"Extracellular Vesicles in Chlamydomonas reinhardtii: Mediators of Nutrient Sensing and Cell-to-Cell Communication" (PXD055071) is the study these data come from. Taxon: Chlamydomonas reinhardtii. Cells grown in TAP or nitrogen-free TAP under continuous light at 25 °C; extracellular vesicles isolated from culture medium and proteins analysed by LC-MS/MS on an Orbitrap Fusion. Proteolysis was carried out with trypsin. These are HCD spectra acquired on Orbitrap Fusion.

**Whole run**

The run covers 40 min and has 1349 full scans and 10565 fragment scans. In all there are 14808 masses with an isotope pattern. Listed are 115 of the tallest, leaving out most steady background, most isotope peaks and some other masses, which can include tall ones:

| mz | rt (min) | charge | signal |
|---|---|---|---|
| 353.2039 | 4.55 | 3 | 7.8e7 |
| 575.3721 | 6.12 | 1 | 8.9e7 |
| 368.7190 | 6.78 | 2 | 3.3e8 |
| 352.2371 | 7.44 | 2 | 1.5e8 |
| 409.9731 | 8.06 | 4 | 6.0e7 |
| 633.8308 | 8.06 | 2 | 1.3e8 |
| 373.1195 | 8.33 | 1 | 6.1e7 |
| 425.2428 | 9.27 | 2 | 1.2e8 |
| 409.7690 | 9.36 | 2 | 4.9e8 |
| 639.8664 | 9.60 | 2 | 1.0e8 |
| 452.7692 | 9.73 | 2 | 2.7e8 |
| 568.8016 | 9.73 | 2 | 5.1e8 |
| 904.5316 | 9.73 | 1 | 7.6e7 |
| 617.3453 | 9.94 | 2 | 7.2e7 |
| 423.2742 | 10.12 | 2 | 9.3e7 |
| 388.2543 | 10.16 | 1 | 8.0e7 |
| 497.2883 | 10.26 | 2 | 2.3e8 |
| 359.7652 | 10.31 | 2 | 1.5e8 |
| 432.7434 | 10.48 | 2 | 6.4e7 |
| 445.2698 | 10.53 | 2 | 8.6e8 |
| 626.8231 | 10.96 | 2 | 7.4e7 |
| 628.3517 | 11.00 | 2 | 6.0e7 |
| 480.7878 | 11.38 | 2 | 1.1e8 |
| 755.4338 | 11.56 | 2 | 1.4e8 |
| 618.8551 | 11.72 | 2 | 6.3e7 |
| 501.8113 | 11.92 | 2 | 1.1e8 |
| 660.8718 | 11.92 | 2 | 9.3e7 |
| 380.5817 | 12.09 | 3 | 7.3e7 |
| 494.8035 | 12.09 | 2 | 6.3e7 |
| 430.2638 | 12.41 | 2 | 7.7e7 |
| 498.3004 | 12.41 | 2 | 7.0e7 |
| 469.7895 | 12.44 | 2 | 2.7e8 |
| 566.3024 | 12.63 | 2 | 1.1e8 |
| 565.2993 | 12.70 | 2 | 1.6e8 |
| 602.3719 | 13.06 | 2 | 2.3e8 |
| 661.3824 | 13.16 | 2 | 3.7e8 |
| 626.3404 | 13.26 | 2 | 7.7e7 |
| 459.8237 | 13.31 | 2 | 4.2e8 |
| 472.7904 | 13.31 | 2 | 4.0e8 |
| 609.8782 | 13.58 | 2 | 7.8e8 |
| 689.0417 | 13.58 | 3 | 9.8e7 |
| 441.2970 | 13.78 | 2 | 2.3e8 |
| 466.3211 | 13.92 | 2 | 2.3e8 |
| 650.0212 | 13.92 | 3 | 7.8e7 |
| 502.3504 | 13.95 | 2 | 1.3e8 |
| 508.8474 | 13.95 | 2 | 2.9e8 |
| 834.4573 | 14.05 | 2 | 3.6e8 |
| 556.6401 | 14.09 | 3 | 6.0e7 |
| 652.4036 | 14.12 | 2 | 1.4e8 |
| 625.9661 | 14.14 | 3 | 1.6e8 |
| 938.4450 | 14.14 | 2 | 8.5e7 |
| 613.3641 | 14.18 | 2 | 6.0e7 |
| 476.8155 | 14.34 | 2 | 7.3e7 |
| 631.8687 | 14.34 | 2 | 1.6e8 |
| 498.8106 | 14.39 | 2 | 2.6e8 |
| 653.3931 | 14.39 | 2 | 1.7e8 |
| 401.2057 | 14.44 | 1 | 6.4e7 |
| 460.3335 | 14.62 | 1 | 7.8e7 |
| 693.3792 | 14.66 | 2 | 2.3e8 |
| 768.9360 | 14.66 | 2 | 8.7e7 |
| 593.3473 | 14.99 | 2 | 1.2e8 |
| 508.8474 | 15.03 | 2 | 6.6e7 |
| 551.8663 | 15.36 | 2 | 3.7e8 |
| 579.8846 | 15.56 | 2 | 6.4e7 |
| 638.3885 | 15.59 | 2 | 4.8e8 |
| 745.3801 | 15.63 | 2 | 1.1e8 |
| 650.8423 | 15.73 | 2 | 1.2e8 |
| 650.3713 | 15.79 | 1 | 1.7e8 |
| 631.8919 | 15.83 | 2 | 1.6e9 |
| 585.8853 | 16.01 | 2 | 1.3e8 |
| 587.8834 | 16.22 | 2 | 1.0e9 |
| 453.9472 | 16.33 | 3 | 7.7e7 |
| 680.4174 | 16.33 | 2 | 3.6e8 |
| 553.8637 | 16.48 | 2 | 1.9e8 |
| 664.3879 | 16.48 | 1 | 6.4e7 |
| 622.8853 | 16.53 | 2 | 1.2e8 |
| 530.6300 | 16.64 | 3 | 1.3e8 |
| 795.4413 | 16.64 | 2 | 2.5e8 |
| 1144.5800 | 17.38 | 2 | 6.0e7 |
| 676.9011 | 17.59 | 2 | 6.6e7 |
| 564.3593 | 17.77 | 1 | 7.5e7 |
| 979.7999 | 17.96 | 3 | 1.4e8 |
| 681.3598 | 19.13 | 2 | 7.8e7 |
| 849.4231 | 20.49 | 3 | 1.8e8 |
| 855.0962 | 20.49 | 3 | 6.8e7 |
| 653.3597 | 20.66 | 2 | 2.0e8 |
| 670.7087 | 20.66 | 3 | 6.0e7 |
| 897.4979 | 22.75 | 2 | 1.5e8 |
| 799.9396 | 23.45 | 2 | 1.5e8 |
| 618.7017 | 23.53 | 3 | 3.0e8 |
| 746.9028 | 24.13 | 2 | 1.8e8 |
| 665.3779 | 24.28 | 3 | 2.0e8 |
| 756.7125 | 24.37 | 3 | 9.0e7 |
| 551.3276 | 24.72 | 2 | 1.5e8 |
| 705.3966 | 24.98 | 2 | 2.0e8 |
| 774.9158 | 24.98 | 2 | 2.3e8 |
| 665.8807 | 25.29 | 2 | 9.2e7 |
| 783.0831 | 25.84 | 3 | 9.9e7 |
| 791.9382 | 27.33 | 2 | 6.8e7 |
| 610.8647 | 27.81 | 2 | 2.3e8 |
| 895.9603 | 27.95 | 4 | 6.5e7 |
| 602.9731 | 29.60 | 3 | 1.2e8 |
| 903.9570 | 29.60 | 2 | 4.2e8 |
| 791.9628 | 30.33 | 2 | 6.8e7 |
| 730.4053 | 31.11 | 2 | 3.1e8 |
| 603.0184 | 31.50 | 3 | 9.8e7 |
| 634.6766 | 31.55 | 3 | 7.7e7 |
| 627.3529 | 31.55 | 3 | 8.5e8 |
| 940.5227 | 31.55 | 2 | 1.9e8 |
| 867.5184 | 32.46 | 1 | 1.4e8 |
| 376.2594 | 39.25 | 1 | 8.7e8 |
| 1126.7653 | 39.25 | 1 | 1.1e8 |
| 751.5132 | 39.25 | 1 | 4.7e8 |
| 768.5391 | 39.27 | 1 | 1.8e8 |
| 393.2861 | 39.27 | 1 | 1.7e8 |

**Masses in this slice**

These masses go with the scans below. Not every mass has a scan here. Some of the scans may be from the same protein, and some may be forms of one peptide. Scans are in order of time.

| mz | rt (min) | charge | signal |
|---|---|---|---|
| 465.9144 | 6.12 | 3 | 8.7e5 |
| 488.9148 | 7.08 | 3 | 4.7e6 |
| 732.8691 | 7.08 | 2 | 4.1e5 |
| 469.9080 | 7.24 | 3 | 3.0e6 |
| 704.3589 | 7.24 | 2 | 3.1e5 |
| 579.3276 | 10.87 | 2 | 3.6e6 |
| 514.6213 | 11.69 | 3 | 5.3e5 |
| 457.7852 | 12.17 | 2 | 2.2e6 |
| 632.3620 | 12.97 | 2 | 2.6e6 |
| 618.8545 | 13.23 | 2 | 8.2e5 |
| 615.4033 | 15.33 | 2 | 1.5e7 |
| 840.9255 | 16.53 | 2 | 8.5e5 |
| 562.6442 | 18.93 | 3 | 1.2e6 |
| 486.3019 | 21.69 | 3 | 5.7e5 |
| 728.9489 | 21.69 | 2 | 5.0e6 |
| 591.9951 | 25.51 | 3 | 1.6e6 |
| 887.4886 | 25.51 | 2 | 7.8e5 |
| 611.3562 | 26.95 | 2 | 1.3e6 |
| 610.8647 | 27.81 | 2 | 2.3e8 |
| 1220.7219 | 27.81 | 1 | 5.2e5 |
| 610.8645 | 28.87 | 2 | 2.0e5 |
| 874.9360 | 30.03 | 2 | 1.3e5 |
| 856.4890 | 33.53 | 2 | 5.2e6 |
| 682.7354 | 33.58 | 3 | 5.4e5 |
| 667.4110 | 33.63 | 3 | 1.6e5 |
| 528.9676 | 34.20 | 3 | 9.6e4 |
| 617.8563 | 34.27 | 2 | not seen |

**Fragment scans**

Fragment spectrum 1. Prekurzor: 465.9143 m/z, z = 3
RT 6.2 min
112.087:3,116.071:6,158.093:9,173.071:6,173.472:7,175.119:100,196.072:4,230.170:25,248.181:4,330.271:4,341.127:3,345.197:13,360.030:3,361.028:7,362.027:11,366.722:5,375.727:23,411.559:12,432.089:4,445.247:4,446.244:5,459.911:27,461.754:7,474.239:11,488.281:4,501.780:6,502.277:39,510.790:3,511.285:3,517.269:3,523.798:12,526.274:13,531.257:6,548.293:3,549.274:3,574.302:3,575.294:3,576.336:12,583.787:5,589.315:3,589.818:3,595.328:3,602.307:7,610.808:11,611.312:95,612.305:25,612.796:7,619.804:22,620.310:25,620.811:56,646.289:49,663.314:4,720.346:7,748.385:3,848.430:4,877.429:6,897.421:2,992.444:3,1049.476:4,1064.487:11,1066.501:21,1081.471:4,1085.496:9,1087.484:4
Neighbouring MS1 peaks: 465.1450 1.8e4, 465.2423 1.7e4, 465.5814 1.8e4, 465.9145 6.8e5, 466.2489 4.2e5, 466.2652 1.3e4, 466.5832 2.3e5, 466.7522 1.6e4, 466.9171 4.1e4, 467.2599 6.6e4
Plausible peptides: {"[TMT6plex]-DEGDK[TMT6plex]W[Dioxidation]R": 0.90}
Protein: Glutathione S-transferase class-mu 26 kDa isozyme (P08515, Schistosoma japonicum)
Peak assignments: 112.087 = immonium R-NH3; 158.093 = y1-NH3; 175.119 = y1; 230.170 = whole tag; 345.197 = b1; 375.727 = y3^2+; 446.244 = a2; 459.911 = parent-H2O^3+; 461.754 = y5^2+; 474.239 = b2; 502.277 = b5^2+; 517.269 = y6-H2O^2+; 526.274 = y6^2+; 531.257 = b3; 576.336 = internal-K[TMT6plex]W[Dioxidation]; 602.307 = b6-H2O^2+; 611.312 = b6^2+; 646.289 = b4; 748.385 = internal-GDK[TMT6plex]W[Dioxidation]

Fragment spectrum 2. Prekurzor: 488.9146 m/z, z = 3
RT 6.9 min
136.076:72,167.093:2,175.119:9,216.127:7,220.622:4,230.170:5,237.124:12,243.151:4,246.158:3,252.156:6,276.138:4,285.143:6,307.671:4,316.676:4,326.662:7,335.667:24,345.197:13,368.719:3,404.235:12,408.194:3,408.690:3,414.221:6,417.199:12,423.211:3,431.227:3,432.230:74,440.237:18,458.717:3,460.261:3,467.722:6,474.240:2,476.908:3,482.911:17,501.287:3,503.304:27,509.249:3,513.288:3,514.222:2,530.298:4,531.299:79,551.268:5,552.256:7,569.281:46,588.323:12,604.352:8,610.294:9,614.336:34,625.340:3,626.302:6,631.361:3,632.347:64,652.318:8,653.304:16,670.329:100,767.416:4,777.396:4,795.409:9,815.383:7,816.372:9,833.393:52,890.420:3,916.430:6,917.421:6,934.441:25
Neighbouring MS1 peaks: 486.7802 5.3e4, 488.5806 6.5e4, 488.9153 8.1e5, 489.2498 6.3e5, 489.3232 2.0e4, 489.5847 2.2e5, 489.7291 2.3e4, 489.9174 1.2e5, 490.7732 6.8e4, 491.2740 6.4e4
Plausible peptides: {"[TMT6plex]-DSVTYTEH[Carbamidomethyl]AR": 0.90}
Protein: Histone H4 (H4-I, P50566)
Peak assignments: 136.076 = immonium Y; 175.119 = y1; 220.622 = y3^2+; 230.170 = whole tag; 246.158 = y2; 276.138 = y4-H2O^2+; 285.143 = y4^2+; 326.662 = y5-H2O^2+; 335.667 = y5^2+; 345.197 = b1; 404.235 = a2; 408.194 = y6-H2O^2+; 408.690 = y6-NH3^2+; 414.221 = b2-H2O; 417.199 = y6^2+; 423.211 = y3-NH3; 432.230 = b2; 440.237 = y3; 458.717 = y7-H2O^2+; 467.722 = y7^2+; 482.911 = parent-H2O^3+; 503.304 = a3; 513.288 = b3-H2O; 531.299 = b3; 551.268 = y4-H2O; 552.256 = y4-NH3; 569.281 = y4; 604.352 = a4; 610.294 = b8^2+; 614.336 = b4-H2O; 632.347 = b4; 652.318 = y5-H2O; 653.304 = y5-NH3; 670.329 = y5; 767.416 = a5; 777.396 = b5-H2O; 795.409 = b5; 815.383 = y6-H2O; 816.372 = y6-NH3; 833.393 = y6; 916.430 = y7-H2O; 917.421 = y7-NH3; 934.441 = y7

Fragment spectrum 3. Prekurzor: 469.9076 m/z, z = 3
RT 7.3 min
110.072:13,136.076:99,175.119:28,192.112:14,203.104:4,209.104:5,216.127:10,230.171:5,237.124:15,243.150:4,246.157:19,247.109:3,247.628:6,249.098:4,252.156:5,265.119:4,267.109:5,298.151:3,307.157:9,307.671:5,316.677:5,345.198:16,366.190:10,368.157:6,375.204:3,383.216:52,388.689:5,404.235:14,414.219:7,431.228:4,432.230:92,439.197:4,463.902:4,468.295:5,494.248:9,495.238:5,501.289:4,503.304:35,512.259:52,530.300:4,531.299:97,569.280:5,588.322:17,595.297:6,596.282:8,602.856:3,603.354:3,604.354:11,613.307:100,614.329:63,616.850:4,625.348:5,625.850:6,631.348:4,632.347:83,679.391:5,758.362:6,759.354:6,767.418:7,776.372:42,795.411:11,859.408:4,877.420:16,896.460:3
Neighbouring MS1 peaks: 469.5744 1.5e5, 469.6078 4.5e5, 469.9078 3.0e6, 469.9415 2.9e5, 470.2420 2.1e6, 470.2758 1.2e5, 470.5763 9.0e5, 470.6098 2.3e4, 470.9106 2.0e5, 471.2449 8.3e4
Compared with scan 2, the neutral mass is about 57.02 Da lighter. Recurring here: that scan's b1, b2, b3, b4, b5, y1 and y2. Shifted by that mass, divided by the ion's charge: scan 2's y3 to 383.216, y3^2+ to 192.112, y4 to 512.259, y5 to 613.307, y5^2+ to 307.157.
Plausible peptides: {"[TMT6plex]-DSVTYTEHAR": 0.99}
Protein: Histone H4 (H4-I, P50566)
Peak assignments: 110.072 = immonium H; 136.076 = immonium Y; 175.119 = y1; 192.112 = y3^2+; 209.104 = internal-HA; 230.171 = whole tag; 237.124 = internal-TY-CO; 246.157 = y2; 247.109 = internal-TY-H2O; 247.628 = y4-H2O^2+; 249.098 = internal-EH-H2O; 265.119 = internal-TY; 267.109 = internal-EH; 298.151 = y5-H2O^2+; 307.157 = y5^2+; 345.198 = b1; 366.190 = y3-NH3; 368.157 = internal-TEH; 383.216 = y3; 388.689 = y6^2+; 404.235 = a2; 414.219 = b2-H2O; 432.230 = b2; 439.197 = internal-TEHA; 463.902 = parent-H2O^3+; 494.248 = y4-H2O; 495.238 = y4-NH3; 503.304 = a3; 512.259 = y4; 531.299 = b3; 595.297 = y5-H2O; 596.282 = y5-NH3; 604.354 = a4; 613.307 = y5; 632.347 = b4; 758.362 = y6-H2O; 767.418 = a5; 776.372 = y6; 795.411 = b5; 859.408 = y7-H2O; 877.420 = y7; 896.460 = b6

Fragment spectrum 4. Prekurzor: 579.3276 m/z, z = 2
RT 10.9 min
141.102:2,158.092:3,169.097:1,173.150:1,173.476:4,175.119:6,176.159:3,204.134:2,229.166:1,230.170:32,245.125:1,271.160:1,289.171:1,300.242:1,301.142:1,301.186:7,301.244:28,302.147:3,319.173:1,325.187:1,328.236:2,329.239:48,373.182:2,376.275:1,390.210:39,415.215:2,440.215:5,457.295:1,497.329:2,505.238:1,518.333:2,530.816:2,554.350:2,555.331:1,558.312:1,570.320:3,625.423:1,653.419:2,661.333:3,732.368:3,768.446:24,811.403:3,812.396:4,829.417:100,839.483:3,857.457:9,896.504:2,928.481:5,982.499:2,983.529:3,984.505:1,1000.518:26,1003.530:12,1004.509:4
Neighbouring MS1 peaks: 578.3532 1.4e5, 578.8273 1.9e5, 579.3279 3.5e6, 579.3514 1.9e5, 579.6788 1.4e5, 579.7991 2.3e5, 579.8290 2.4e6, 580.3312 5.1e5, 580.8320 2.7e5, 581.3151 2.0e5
Plausible peptides: {"[TMT6plex]-VPAGVDAGSR": 0.99}
Protein: Chloroplast DnaJ-like protein 1 (CDJ1, Q66YD3)
Peak assignments: 141.102 = internal-PA-CO; 158.092 = y1-NH3; 169.097 = internal-PA; 175.119 = y1; 230.170 = whole tag; 245.125 = y2-NH3; 301.244 = a1; 302.147 = y3-NH3; 319.173 = y3; 325.187 = internal-PAGV; 329.239 = b1; 373.182 = y4-NH3; 390.210 = y4; 415.215 = y9^2+; 440.215 = internal-PAGVD; 497.329 = b3; 505.238 = y5; 554.350 = b4; 570.320 = parent-H2O^2+; 625.423 = a5; 653.419 = b5; 661.333 = y7; 732.368 = y8; 768.446 = b6; 811.403 = y9-H2O; 812.396 = y9-NH3; 829.417 = y9; 839.483 = b7; 896.504 = b8; 983.529 = b9

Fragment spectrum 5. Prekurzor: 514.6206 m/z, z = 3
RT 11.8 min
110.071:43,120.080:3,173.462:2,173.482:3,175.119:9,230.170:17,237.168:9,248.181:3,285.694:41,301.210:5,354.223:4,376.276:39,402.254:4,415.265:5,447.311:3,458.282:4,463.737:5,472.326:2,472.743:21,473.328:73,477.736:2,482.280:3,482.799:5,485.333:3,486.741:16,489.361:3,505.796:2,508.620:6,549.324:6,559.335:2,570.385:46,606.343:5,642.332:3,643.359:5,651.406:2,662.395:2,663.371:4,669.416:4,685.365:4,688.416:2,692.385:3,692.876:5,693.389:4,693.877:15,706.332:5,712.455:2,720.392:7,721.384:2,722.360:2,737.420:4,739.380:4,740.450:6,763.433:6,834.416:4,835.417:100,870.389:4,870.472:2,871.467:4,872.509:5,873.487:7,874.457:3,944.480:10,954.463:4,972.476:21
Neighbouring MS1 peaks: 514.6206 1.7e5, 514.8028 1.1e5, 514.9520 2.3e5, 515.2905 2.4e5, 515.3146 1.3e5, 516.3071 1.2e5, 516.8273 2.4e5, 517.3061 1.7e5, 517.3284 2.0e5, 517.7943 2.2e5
Plausible peptides: {"[TMT6plex]-ATFGGGDHPPK[TMT6plex]": 0.99}
Protein: Glutathione S-transferase class-mu 26 kDa isozyme (P08515, Schistosoma japonicum)
Peak assignments: 110.071 = immonium H; 120.080 = immonium F; 230.170 = whole tag; 237.168 = y2^2+; 285.694 = y3^2+; 301.210 = b1; 354.223 = y4^2+; 376.276 = y1; 402.254 = b2; 473.328 = y2; 477.736 = b8-H2O^2+; 486.741 = b8^2+; 508.620 = parent-H2O^3+; 549.324 = b3; 570.385 = y3; 606.343 = b4; 663.371 = b5; 720.392 = b6; 835.417 = b7; 944.480 = a8; 954.463 = b8-H2O; 972.476 = b8

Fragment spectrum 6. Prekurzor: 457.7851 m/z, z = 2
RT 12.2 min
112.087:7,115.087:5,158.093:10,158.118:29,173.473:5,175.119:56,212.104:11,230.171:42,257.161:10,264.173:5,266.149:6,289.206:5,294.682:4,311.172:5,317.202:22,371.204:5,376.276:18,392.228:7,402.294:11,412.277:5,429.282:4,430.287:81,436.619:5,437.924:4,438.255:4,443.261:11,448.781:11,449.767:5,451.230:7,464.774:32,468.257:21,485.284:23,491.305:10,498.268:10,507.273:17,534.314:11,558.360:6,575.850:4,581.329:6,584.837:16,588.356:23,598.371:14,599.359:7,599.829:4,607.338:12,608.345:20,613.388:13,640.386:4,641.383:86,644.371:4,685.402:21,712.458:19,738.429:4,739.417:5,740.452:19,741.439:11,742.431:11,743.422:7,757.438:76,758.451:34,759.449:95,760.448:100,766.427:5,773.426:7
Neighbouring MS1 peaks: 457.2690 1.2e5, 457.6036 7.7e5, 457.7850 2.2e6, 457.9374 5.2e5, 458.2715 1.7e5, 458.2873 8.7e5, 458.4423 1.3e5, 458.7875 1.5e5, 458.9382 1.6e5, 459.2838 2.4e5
Plausible peptides: {"[TMT6plex]-SLPAAAR": 0.15, "[TMT6plex]-SIPAAAR": 0.15}
Protein: ABC transporter domain-containing protein (CHLRE_02g077951v5, A0A2K3E0C3), if the peptide is right
Peak assignments, taking the likeliest candidate: 112.087 = immonium R-NH3; 158.093 = y1-NH3; 175.119 = y1; 230.171 = whole tag; 289.206 = a1; 311.172 = internal-PAAA; 317.202 = b1; 371.204 = y4-NH3; 402.294 = a2; 412.277 = b2-H2O; 430.287 = b2; 448.781 = parent-H2O^2+; 468.257 = y5-NH3; 485.284 = y5; 712.458 = a6; 740.452 = b6

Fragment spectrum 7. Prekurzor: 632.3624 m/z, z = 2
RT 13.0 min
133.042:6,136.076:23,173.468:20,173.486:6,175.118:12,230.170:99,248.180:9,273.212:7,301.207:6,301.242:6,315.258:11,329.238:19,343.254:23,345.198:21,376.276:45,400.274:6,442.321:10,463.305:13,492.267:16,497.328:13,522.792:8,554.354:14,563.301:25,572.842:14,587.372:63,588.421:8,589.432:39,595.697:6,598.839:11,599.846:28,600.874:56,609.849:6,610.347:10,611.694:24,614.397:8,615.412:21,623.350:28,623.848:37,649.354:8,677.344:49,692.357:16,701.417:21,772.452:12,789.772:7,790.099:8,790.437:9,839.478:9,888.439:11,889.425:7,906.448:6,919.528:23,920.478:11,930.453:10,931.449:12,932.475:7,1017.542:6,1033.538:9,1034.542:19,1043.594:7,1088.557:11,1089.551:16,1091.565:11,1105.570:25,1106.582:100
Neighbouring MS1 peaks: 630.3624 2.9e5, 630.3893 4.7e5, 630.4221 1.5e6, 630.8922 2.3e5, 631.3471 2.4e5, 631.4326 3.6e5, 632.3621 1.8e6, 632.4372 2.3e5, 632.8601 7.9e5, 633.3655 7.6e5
Plausible peptides: {"[TMT6plex]-DFANPNK[TMT6plex]": 0.60}
Protein: glucan endo-1,3-beta-D-glucosidase (CHLRE_12g513400v5, A0A2K3D3L3), if the peptide is right
Peak assignments: 230.170 = whole tag; 345.198 = b1; 376.276 = y1; 492.267 = b2; 563.301 = b3; 587.372 = y3; 623.350 = parent-H2O^2+; 623.848 = parent-NH3^2+; 649.354 = a4; 677.344 = b4; 701.417 = y4; 772.452 = y5; 888.439 = b6; 919.528 = y6

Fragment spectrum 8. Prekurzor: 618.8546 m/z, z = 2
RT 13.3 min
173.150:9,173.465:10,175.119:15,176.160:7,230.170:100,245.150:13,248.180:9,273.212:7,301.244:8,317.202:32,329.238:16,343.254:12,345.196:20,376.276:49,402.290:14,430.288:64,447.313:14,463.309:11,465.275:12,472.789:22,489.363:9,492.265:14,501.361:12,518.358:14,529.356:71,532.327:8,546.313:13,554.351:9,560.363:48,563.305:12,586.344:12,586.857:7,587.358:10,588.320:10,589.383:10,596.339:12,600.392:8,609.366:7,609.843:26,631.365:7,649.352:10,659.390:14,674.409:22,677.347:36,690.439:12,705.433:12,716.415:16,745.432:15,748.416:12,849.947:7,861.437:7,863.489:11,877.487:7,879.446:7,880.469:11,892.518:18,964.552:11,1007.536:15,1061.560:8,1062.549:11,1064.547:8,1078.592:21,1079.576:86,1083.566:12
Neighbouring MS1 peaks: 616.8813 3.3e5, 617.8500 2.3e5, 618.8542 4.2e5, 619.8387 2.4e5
Plausible peptides: {"[TMT6plex]-DFANPSK[TMT6plex]": 0.90}
Protein: glucan endo-1,3-beta-D-glucosidase (CHLRE_12g513400v5, A0A2K3D3L3)
Peak assignments: 230.170 = whole tag; 317.202 = a1; 345.196 = b1; 376.276 = y1; 463.309 = y2; 492.265 = b2; 560.363 = y3; 563.305 = b3; 609.843 = parent-H2O^2+; 649.352 = a4; 674.409 = y4; 677.347 = b4; 745.432 = y5; 861.437 = b6; 892.518 = y6

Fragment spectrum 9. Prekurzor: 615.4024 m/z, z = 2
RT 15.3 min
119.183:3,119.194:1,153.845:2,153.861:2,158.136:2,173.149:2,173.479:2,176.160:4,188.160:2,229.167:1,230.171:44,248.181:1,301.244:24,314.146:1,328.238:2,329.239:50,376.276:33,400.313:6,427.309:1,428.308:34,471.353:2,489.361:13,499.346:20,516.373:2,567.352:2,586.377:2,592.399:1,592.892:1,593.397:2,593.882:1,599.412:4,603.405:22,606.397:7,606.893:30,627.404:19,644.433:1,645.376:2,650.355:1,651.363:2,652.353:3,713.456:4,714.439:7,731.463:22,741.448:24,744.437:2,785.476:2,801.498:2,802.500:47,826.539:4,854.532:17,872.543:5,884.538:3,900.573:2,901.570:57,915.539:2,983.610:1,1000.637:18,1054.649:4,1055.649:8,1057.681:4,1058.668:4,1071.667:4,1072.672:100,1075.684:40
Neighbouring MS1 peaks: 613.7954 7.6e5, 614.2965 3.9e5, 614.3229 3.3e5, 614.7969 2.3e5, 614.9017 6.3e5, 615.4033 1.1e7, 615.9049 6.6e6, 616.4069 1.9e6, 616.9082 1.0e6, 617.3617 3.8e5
Plausible peptides: {"[TMT6plex]-VVAQNIK[TMT6plex]": 0.99}
Protein: Uncharacterized protein (CHLRE_12g493950v5, A8JDP6)
Peak assignments: 230.171 = whole tag; 301.244 = a1; 314.146 = internal-AQN; 329.239 = b1; 376.276 = y1; 400.313 = a2; 428.308 = b2; 471.353 = a3; 489.361 = y2; 499.346 = b3; 586.377 = y3-NH3; 599.412 = a4; 603.405 = y3; 606.397 = parent-H2O^2+; 606.893 = parent-NH3^2+; 627.404 = b4; 713.456 = y4-H2O; 714.439 = y4-NH3; 731.463 = y4; 741.448 = b5; 785.476 = y5-NH3; 802.500 = y5; 826.539 = a6; 854.532 = b6; 884.538 = y6-NH3; 901.570 = y6

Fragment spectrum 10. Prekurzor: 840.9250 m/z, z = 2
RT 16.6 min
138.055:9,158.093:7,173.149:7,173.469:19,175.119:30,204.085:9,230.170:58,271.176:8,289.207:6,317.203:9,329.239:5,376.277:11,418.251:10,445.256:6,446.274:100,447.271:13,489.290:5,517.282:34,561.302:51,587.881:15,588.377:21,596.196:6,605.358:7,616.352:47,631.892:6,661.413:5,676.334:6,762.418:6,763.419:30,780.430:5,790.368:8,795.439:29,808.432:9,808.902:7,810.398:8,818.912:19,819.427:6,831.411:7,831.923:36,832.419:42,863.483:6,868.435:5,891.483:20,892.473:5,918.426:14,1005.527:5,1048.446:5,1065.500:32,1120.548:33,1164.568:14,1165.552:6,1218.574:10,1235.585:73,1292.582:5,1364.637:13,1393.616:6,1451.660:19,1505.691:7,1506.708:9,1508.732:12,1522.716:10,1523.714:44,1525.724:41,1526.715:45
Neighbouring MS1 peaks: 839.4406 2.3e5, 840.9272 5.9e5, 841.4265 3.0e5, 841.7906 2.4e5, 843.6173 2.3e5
Plausible peptides: {"[TMT6plex]-SEAVFQNDDGTLR": 0.99}
Protein: Peptidase M11 gametolysin domain-containing protein (CHLRE_17g718468v5, A0A2K3CQ46)
Peak assignments: 158.093 = y1-NH3; 175.119 = y1; 230.170 = whole tag; 271.176 = y2-NH3; 289.207 = a1; 317.203 = b1; 418.251 = a2; 446.274 = y4; 489.290 = a3; 517.282 = b3; 561.302 = y5; 616.352 = b4; 676.334 = y6; 763.419 = b5; 790.368 = y7; 831.923 = parent-H2O^2+; 832.419 = parent-NH3^2+; 863.483 = a6; 891.483 = b6; 918.426 = y8; 1005.527 = b7; 1065.500 = y9; 1120.548 = b8; 1164.568 = y10; 1218.574 = y11-NH3; 1235.585 = b9; 1292.582 = b10; 1364.637 = y12; 1506.708 = b12

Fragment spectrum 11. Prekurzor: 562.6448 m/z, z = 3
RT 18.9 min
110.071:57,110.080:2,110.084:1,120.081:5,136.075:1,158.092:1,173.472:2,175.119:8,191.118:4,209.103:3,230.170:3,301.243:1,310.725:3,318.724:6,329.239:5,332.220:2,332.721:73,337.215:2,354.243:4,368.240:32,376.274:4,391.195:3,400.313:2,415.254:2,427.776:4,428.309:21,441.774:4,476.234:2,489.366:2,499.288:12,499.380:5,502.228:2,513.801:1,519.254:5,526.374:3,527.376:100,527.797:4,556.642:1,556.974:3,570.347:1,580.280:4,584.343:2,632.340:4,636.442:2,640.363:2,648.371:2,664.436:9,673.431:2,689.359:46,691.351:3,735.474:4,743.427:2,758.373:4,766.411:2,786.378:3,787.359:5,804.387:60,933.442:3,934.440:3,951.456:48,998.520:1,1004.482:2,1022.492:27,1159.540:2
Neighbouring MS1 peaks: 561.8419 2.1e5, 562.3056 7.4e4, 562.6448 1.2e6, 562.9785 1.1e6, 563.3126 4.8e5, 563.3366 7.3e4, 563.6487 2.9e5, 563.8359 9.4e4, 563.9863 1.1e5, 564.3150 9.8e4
Plausible peptides: {"[TMT6plex]-VVVHAFN[Deamidated]GIQSER": 0.99}
Protein: Peptidase M11 gametolysin domain-containing protein (CHLRE_17g718468v5, A0A2K3CQ46)
Peak assignments: 110.071 = immonium H; 120.081 = immonium F; 158.092 = y1-NH3; 175.119 = y1; 209.103 = internal-HA; 230.170 = whole tag; 301.243 = a1; 329.239 = b1; 332.721 = b4^2+; 368.240 = b5^2+; 391.195 = y3; 400.313 = a2; 428.309 = b2; 441.774 = b6^2+; 476.234 = y8^2+; 499.288 = b7^2+; 499.380 = a3; 502.228 = y4-NH3; 519.254 = y4; 527.376 = b3; 527.797 = b8^2+; 556.642 = parent-H2O^3+; 556.974 = parent-NH3^3+; 580.280 = y10^2+; 584.343 = b9^2+; 632.340 = y5; 636.442 = a4; 648.371 = b10^2+; 664.436 = b4; 689.359 = y6; 735.474 = b5; 786.378 = y7-H2O; 787.359 = y7-NH3; 804.387 = y7; 933.442 = y8-H2O; 934.440 = y8-H2O isotope; 951.456 = y8; 1004.482 = y9-H2O; 1022.492 = y9

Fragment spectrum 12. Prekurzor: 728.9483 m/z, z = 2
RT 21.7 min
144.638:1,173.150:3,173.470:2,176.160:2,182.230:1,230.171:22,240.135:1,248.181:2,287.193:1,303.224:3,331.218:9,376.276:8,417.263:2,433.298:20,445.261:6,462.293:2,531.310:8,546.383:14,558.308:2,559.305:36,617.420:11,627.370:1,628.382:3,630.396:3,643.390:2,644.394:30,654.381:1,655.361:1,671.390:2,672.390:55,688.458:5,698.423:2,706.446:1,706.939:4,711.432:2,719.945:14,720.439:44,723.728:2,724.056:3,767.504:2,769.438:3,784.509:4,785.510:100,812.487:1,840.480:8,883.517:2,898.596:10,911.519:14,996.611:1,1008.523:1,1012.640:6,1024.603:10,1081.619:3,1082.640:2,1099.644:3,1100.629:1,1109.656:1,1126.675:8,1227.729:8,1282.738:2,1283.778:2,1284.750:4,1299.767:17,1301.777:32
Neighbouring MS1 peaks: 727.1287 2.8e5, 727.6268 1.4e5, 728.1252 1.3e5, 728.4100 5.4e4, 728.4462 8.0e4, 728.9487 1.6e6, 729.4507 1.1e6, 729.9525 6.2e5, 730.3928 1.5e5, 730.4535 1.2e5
Plausible peptides: {"[TMT6plex]-TNNLPAALGK[TMT6plex]": 0.99}
Protein: Uncharacterized protein (CHLRE_07g335750v5, A8JCJ2)
Peak assignments: 230.171 = whole tag; 240.135 = internal-PAA; 303.224 = a1; 331.218 = b1; 376.276 = y1; 417.263 = a2; 433.298 = y2; 445.261 = b2; 531.310 = a3; 546.383 = y3; 559.305 = b3; 617.420 = y4; 644.394 = a4; 654.381 = b4-H2O; 655.361 = b4-NH3; 672.390 = b4; 688.458 = y5; 719.945 = parent-H2O^2+; 720.439 = parent-NH3^2+; 769.438 = b5; 785.510 = y6; 812.487 = a6; 840.480 = b6; 883.517 = a7; 898.596 = y7; 911.519 = b7; 996.611 = a8; 1012.640 = y8; 1024.603 = b8; 1081.619 = b9; 1109.656 = y9-NH3; 1126.675 = y9

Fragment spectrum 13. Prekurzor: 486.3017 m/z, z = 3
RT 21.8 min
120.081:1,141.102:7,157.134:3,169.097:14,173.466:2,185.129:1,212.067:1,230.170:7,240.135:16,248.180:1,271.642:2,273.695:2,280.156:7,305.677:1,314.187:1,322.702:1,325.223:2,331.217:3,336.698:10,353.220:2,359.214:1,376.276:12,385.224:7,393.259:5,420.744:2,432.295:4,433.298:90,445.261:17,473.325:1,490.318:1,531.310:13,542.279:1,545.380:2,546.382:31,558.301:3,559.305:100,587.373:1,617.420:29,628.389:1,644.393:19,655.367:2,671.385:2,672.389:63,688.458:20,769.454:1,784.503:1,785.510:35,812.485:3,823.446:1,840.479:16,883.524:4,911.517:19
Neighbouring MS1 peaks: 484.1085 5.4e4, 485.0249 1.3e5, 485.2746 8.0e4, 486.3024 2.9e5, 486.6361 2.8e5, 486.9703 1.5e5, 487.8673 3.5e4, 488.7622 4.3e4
Same neutral mass as scan 12, at another charge and at about the same time. The peaks in common include that scan's b6, b7, y1, y2, y3, y4, y5 and y6.
Plausible peptides: {"[TMT6plex]-TNNLPAALGK[TMT6plex]": 0.99}
Protein: Uncharacterized protein (CHLRE_07g335750v5, A8JCJ2)
Peak assignments: 141.102 = internal-PA-CO; 157.134 = internal-AL-CO; 169.097 = internal-PA; 185.129 = internal-AL; 230.170 = whole tag; 240.135 = internal-PAA; 273.695 = y3^2+; 331.217 = b1; 353.220 = internal-LPAA; 376.276 = y1; 393.259 = y6^2+; 433.298 = y2; 445.261 = b2; 531.310 = a3; 542.279 = b3-NH3; 546.382 = y3; 559.305 = b3; 617.420 = y4; 644.393 = a4; 655.367 = b4-NH3; 672.389 = b4; 688.458 = y5; 785.510 = y6; 812.485 = a6; 823.446 = b6-NH3; 840.479 = b6; 883.524 = a7; 911.517 = b7

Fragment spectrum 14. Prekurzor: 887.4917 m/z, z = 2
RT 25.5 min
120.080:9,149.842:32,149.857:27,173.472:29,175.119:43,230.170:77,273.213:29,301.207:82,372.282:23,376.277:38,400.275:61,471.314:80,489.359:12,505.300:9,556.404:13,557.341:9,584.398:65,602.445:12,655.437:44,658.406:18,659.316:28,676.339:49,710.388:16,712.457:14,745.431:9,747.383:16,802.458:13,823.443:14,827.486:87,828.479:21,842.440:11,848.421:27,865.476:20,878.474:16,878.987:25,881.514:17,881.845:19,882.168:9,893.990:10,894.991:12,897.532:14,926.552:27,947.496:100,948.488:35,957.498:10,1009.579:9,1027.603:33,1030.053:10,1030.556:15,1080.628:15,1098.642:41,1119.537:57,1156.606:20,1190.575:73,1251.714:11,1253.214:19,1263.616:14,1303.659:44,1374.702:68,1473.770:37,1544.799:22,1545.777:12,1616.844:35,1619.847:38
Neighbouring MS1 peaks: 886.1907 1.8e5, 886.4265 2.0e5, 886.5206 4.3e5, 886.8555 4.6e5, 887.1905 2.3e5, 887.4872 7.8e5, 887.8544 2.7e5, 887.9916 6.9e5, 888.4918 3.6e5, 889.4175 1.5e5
Plausible peptides: {"[TMT6plex]-AVALAGDVTAPGFAER": 0.99}
Protein: Uncharacterized protein (CHLRE_03g213313v5, A8JBX4)
Peak assignments: 120.080 = immonium F; 175.119 = y1; 230.170 = whole tag; 273.213 = a1; 301.207 = b1; 372.282 = a2; 400.275 = b2; 471.314 = b3; 556.404 = a4; 584.398 = b4; 655.437 = b5; 659.316 = y6-NH3; 676.339 = y6; 712.457 = b6; 747.383 = y7; 827.486 = b7; 848.421 = y8; 878.474 = parent-H2O^2+; 878.987 = parent-NH3^2+; 926.552 = b8; 947.496 = y9; 1009.579 = b9-H2O; 1027.603 = b9; 1080.628 = b10-H2O; 1098.642 = b10; 1119.537 = y11; 1190.575 = y12; 1303.659 = y13; 1374.702 = y14; 1473.770 = y15

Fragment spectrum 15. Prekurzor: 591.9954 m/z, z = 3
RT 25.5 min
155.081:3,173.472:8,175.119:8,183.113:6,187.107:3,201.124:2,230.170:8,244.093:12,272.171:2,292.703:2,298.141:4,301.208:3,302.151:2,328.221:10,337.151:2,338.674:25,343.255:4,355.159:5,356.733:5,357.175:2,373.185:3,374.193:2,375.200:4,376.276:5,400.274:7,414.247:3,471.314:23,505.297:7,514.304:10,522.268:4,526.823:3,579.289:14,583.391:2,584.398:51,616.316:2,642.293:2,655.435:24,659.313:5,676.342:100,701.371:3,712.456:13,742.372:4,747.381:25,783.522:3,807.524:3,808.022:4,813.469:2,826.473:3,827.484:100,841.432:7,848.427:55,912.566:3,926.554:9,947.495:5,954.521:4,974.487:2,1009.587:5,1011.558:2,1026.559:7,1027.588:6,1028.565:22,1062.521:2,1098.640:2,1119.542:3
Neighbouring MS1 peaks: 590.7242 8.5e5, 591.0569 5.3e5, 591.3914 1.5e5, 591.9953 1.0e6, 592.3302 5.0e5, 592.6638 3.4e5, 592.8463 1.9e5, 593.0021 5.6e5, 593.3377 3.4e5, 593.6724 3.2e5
The same neutral mass as scan 14, in a different charge state and at about the same time. The peaks in common include that scan's b8, b10, y1, y6, y7, y8, y9 and y11.
Plausible peptides: {"[TMT6plex]-AVALAGDVTAPGFAER": 0.99}
Protein: Uncharacterized protein (CHLRE_03g213313v5, A8JBX4)
Peak assignments: 155.081 = internal-PG; 175.119 = y1; 183.113 = internal-VT-H2O; 201.124 = internal-VT; 230.170 = whole tag; 244.093 = internal-AGD; 301.208 = b1; 302.151 = internal-PGF; 338.674 = y6^2+; 357.175 = internal-LAGD; 373.185 = internal-APGF; 374.193 = y7^2+; 375.200 = y3; 400.274 = b2; 471.314 = b3; 522.268 = y4; 579.289 = y5; 584.398 = b4; 655.435 = b5; 659.313 = y6-NH3; 676.342 = y6; 712.456 = b6; 747.381 = y7; 827.484 = b7; 848.427 = y8; 926.554 = b8; 947.495 = y9; 1009.587 = b9-H2O; 1062.521 = y10; 1098.640 = b10; 1119.542 = y11

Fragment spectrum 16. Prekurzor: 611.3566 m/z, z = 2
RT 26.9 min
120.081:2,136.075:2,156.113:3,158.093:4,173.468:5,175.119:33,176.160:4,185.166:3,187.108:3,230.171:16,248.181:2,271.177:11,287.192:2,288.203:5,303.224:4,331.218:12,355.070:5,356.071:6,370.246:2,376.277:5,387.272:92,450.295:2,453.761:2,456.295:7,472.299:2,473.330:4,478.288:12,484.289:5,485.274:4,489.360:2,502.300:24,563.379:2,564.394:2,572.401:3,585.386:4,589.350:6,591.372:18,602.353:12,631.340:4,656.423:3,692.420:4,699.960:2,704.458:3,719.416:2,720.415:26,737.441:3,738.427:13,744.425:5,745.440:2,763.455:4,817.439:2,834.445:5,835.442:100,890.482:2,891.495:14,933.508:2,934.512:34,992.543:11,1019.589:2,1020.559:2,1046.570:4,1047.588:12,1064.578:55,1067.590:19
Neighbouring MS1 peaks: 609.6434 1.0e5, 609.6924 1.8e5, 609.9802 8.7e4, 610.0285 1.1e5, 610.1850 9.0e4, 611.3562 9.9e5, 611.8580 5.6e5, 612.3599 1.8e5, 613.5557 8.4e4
Plausible peptides: {"[TMT6plex]-TFLEN[Deamidated]VIR": 0.99}
Protein: Histone H4 (H4-I, P50566)
Peak assignments: 120.081 = immonium F; 158.093 = y1-NH3; 175.119 = y1; 230.171 = whole tag; 271.177 = y2-NH3; 288.203 = y2; 303.224 = a1; 331.218 = b1; 370.246 = y3-NH3; 387.272 = y3; 450.295 = a2; 478.288 = b2; 484.289 = y4-H2O; 485.274 = y4-NH3; 502.300 = y4; 563.379 = a3; 591.372 = b3; 602.353 = parent-H2O^2+; 631.340 = y5; 692.420 = a4; 720.415 = b4; 744.425 = y6; 835.442 = b5; 891.495 = y7; 934.512 = b6; 1047.588 = b7

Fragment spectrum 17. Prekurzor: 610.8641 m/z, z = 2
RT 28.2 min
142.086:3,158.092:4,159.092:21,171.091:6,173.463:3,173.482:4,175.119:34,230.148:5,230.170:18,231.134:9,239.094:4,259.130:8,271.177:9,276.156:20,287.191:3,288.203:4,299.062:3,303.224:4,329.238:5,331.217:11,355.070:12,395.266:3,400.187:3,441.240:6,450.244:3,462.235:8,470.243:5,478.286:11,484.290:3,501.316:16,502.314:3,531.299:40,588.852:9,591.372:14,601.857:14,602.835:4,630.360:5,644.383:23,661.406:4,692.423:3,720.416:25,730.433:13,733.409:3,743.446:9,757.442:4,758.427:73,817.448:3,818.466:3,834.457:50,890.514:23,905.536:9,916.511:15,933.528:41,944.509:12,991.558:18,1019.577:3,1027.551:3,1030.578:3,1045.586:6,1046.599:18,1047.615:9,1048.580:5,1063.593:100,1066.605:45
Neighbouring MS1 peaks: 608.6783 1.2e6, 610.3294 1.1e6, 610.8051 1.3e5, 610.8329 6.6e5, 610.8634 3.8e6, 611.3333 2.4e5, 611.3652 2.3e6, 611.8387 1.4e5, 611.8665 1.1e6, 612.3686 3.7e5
Compared with scan 16, this peptide measures about 0.98 Da lighter. Shared peaks include that scan's b1, b2, b3, b4, y1 and y2. Moved by the same mass: scan 16's b5 to 834.457, b6 to 933.528, b7 to 1046.599, y4 to 501.316, y5 to 630.360.
Plausible peptides: {"[TMT6plex]-TFLENVIR": 0.99}
Protein: Histone H4 (H4-I, P50566)
Peak assignments: 158.092 = y1-NH3; 175.119 = y1; 230.170 = whole tag; 271.177 = y2-NH3; 288.203 = y2; 303.224 = a1; 331.217 = b1; 478.286 = b2; 484.290 = y4-NH3; 501.316 = y4; 591.372 = b3; 601.857 = parent-H2O^2+; 630.360 = y5; 692.423 = a4; 720.416 = b4; 743.446 = y6; 834.457 = b5; 890.514 = y7; 905.536 = a6; 916.511 = b6-NH3; 933.528 = b6; 1046.599 = b7

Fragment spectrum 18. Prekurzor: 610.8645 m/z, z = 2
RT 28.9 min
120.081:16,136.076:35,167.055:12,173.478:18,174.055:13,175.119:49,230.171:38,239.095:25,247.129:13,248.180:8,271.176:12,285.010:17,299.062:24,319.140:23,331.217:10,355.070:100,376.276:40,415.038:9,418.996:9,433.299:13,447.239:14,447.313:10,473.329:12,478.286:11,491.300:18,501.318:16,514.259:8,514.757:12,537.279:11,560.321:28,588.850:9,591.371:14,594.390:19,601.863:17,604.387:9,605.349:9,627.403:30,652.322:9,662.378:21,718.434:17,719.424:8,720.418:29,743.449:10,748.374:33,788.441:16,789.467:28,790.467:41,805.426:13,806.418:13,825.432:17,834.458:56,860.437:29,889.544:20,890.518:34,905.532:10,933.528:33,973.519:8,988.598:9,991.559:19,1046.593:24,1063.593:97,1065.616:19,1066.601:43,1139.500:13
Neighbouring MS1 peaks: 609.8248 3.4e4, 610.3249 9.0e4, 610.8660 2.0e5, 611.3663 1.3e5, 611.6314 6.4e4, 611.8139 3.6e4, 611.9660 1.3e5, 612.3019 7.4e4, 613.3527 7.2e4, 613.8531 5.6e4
The same precursor as scan 17. Shared peaks include scan 17's b4, b5, b6, b7, y1, y4, y6 and y7.
Plausible peptides: {"[TMT6plex]-TFLENVIR": 0.99}
Protein: Histone H4 (H4-I, P50566)
Peak assignments: 120.081 = immonium F; 175.119 = y1; 230.171 = whole tag; 271.176 = y2-NH3; 331.217 = b1; 478.286 = b2; 501.318 = y4; 591.371 = b3; 601.863 = parent-H2O^2+; 720.418 = b4; 743.449 = y6; 834.458 = b5; 890.518 = y7; 905.532 = a6; 933.528 = b6; 1046.593 = b7

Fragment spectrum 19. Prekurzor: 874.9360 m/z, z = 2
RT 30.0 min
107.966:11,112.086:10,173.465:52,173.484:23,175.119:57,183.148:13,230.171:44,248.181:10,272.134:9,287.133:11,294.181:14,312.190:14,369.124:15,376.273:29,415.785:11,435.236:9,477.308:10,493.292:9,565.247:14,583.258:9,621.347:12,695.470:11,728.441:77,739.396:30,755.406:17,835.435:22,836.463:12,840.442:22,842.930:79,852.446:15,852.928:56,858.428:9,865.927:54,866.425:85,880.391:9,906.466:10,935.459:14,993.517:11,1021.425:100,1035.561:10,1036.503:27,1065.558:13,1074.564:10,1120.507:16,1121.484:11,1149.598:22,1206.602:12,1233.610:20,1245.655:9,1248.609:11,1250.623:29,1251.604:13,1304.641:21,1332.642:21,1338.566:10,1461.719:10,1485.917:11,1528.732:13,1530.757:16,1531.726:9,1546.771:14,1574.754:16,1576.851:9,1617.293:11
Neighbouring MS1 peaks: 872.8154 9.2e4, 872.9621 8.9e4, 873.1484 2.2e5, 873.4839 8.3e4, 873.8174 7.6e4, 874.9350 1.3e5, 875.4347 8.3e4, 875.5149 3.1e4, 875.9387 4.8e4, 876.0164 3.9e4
Plausible peptides: none found

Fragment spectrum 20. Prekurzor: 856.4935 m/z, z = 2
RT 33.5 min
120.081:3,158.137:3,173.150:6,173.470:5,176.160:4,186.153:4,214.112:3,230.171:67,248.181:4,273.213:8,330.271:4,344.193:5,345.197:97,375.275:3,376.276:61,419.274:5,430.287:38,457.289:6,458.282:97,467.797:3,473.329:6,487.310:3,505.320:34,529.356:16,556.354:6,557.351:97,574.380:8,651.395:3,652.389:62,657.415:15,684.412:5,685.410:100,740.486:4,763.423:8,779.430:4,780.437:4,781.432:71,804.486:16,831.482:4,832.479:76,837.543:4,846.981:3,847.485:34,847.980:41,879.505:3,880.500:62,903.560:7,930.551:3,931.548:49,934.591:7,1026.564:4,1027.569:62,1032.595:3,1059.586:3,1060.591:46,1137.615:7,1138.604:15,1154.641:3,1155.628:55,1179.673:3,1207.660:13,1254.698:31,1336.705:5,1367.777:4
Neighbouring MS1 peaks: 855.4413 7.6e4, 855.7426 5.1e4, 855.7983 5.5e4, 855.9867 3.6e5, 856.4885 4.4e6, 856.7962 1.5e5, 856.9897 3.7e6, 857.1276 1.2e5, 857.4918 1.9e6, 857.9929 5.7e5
Plausible peptides: {"[TMT6plex]-DIVQFVEFEK[TMT6plex]": 0.90}
Protein: C2 domain-containing protein (CHLRE_03g170150v5, A0A2K3DX01)
Peak assignments: 120.081 = immonium F; 230.171 = whole tag; 345.197 = b1; 376.276 = y1; 430.287 = a2; 458.282 = b2; 487.310 = y2-H2O; 505.320 = y2; 529.356 = a3; 557.351 = b3; 652.389 = y3; 657.415 = a4; 685.410 = b4; 763.423 = y4-H2O; 781.432 = y4; 804.486 = a5; 832.479 = b5; 847.485 = parent-H2O^2+; 847.980 = parent-NH3^2+; 880.500 = y5; 931.548 = b6; 1027.569 = y6; 1032.595 = a7; 1060.591 = b7; 1137.615 = y7-H2O; 1138.604 = y7-NH3; 1155.628 = y7; 1207.660 = b8; 1254.698 = y8; 1336.705 = b9; 1367.777 = y9

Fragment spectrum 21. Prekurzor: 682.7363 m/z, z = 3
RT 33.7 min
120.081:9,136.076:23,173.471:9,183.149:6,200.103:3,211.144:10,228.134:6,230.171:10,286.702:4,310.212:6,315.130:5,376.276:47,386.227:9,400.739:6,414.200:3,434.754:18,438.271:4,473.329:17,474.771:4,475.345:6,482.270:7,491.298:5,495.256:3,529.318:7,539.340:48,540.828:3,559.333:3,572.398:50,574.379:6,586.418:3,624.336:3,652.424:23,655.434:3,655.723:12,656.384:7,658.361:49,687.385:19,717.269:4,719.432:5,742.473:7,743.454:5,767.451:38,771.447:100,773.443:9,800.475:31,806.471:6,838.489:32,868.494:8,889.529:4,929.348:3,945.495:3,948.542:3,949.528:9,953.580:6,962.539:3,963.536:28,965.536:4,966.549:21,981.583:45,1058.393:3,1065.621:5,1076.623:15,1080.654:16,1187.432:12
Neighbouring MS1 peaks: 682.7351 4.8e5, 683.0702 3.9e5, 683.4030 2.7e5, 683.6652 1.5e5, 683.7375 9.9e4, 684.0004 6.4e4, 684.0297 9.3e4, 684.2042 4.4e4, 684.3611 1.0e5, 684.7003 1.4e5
Plausible peptides: {"[TMT6plex]-EAVELPLVQADLYK[TMT6plex]": 0.99}
Protein: 26S proteasome regulatory subunit 6B homolog (CHLRE_09g402450v5, A0A2K3DCQ1)
Peak assignments: 136.076 = immonium Y; 183.149 = internal-LP-CO; 200.103 = internal-QA; 211.144 = internal-LP; 228.134 = internal-VQ; 230.171 = whole tag; 310.212 = internal-PLV; 315.130 = internal-QAD; 376.276 = y1; 414.200 = internal-VQAD; 438.271 = internal-PLVQ; 474.771 = y6-H2O^2+; 529.318 = b3; 539.340 = y2; 624.336 = internal-PLVQAD; 652.424 = y3; 658.361 = b4; 743.454 = a5; 767.451 = y4; 771.447 = b5; 838.489 = y5; 868.494 = b6; 948.542 = y6-H2O; 949.528 = y6-NH3; 966.549 = y6; 981.583 = b7; 1065.621 = y7; 1080.654 = b8

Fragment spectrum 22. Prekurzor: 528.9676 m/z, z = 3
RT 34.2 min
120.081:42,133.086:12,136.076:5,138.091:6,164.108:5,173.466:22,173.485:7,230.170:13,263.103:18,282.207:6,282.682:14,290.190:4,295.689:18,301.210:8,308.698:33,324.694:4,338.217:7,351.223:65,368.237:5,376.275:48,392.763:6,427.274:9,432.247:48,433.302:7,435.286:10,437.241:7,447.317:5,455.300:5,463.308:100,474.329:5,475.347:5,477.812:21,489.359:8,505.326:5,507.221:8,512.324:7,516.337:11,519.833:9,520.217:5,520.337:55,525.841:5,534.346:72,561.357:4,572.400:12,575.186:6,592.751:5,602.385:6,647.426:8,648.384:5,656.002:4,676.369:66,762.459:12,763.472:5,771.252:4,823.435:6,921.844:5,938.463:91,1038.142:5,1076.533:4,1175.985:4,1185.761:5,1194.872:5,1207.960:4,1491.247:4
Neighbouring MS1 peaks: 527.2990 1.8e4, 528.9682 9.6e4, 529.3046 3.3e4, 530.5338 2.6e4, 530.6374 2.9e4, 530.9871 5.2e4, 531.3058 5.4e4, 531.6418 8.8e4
Plausible peptides: {"[TMT6plex]-AMPFFDLASK[TMT6plex]": 0.99}
Protein: Uncharacterized protein (CHLRE_07g335750v5, A8JCJ2)
Peak assignments: 120.081 = immonium F; 230.170 = whole tag; 263.103 = internal-FD; 301.210 = b1; 376.275 = y1; 432.247 = b2; 463.308 = y2; 507.221 = internal-PFFD; 516.337 = y3-H2O; 534.346 = y3; 647.426 = y4; 676.369 = b4; 762.459 = y5; 823.435 = b5; 938.463 = b6

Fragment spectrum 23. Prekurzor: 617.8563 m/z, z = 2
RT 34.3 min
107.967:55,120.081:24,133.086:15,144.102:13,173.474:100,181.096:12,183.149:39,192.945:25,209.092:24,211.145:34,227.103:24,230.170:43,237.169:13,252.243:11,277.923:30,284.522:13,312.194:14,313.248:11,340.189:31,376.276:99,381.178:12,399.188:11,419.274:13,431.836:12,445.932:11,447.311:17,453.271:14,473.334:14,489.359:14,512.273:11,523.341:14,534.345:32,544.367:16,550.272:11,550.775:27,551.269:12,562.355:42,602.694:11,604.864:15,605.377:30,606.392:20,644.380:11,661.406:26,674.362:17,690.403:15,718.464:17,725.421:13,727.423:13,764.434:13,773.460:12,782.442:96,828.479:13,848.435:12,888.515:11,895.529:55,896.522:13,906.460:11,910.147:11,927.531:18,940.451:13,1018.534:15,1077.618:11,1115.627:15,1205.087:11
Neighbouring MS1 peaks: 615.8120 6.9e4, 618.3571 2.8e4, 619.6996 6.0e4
Plausible peptides: {"[Acetyl]-SPILGYWK[TMT6plex]": 0.99}
Protein: Glutathione S-transferase class-mu 26 kDa isozyme (P08515, Schistosoma japonicum)
Peak assignments: 209.092 = b2-H2O; 227.103 = b2; 230.170 = whole tag; 312.194 = a3; 340.189 = b3; 376.276 = y1; 453.271 = b4; 562.355 = y2; 725.421 = y3; 764.434 = y4-H2O; 782.442 = y4; 895.529 = y5

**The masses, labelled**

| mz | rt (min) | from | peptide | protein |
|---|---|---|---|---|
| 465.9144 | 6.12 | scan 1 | [TMT6plex]-DEGDK[TMT6plex]W[Dioxidation]R | Glutathione S-transferase class-mu 26 kDa isozyme (P08515) |
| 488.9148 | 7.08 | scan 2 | [TMT6plex]-DSVTYTEH[Carbamidomethyl]AR | H4-I |
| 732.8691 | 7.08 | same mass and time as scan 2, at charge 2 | [TMT6plex]-DSVTYTEH[Carbamidomethyl]AR | H4-I |
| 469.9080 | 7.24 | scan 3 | [TMT6plex]-DSVTYTEHAR | H4-I |
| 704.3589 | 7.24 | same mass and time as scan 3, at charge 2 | [TMT6plex]-DSVTYTEHAR | H4-I |
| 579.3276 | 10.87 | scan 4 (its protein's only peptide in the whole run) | [TMT6plex]-VPAGVDAGSR | CDJ1 (rests on one peptide) |
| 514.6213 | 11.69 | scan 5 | [TMT6plex]-ATFGGGDHPPK[TMT6plex] | Glutathione S-transferase class-mu 26 kDa isozyme (P08515) |
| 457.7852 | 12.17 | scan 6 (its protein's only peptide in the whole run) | [TMT6plex]-SLPAAAR (only a guess) | ABC transporter domain-containing protein (A0A2K3E0C3), if the peptide is right (rests on one peptide) |
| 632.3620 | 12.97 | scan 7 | [TMT6plex]-DFANPNK[TMT6plex] (uncertain) | glucan endo-1,3-beta-D-glucosidase (A0A2K3D3L3), if the peptide is right |
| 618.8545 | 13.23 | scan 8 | [TMT6plex]-DFANPSK[TMT6plex] | glucan endo-1,3-beta-D-glucosidase (A0A2K3D3L3) |
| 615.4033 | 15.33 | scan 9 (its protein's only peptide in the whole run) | [TMT6plex]-VVAQNIK[TMT6plex] | Uncharacterized protein (A8JDP6) (rests on one peptide) |
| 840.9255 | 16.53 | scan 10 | [TMT6plex]-SEAVFQNDDGTLR | Peptidase M11 gametolysin domain-containing protein (A0A2K3CQ46) |
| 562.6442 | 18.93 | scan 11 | [TMT6plex]-VVVHAFN[Deamidated]GIQSER | Peptidase M11 gametolysin domain-containing protein (A0A2K3CQ46) |
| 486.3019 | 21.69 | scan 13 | [TMT6plex]-TNNLPAALGK[TMT6plex] | Uncharacterized protein (A8JCJ2) |
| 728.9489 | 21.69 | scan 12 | [TMT6plex]-TNNLPAALGK[TMT6plex] | Uncharacterized protein (A8JCJ2) |
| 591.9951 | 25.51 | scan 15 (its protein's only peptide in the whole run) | [TMT6plex]-AVALAGDVTAPGFAER | Uncharacterized protein (A8JBX4) (rests on one peptide) |
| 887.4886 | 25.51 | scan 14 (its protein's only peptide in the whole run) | [TMT6plex]-AVALAGDVTAPGFAER | Uncharacterized protein (A8JBX4) (rests on one peptide) |
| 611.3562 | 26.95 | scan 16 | [TMT6plex]-TFLEN[Deamidated]VIR | H4-I |
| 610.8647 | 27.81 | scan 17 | [TMT6plex]-TFLENVIR | H4-I |
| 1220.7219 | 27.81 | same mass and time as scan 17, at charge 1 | [TMT6plex]-TFLENVIR | H4-I |
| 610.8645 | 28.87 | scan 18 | [TMT6plex]-TFLENVIR | H4-I |
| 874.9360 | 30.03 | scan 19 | unknown | - |
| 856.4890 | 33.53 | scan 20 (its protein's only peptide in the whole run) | [TMT6plex]-DIVQFVEFEK[TMT6plex] | C2 domain-containing protein (A0A2K3DX01) (rests on one peptide) |
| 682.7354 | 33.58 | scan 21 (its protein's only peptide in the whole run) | [TMT6plex]-EAVELPLVQADLYK[TMT6plex] | 26S proteasome regulatory subunit 6B homolog (A0A2K3DCQ1) (rests on one peptide) |
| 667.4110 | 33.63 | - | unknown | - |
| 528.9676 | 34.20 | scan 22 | [TMT6plex]-AMPFFDLASK[TMT6plex] | Uncharacterized protein (A8JCJ2) |
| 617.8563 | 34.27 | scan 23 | [Acetyl]-SPILGYWK[TMT6plex] | Glutathione S-transferase class-mu 26 kDa isozyme (P08515) |

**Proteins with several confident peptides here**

- Scans 1, 5 and 23: 3 peptides of Glutathione S-transferase class-mu 26 kDa isozyme (P08515, Schistosoma japonicum). These scans cover residues 2-9, 36-42 and 208-218 of its 218 residues.
- Scans 2, 3, 16, 17 and 18: 2 peptides of Histone H4 (H4-I, P50566). These scans cover residues 61-78 of its 103 residues.
- Scans 10 and 11: 2 peptides of Peptidase M11 gametolysin domain-containing protein (CHLRE_17g718468v5, A0A2K3CQ46). These scans cover residues 523-535 and 554-566 of its 636 residues.
- Scans 12, 13 and 22: 2 peptides of Uncharacterized protein (CHLRE_07g335750v5, A8JCJ2). These scans cover residues 628-637 and 656-665 of its 782 residues.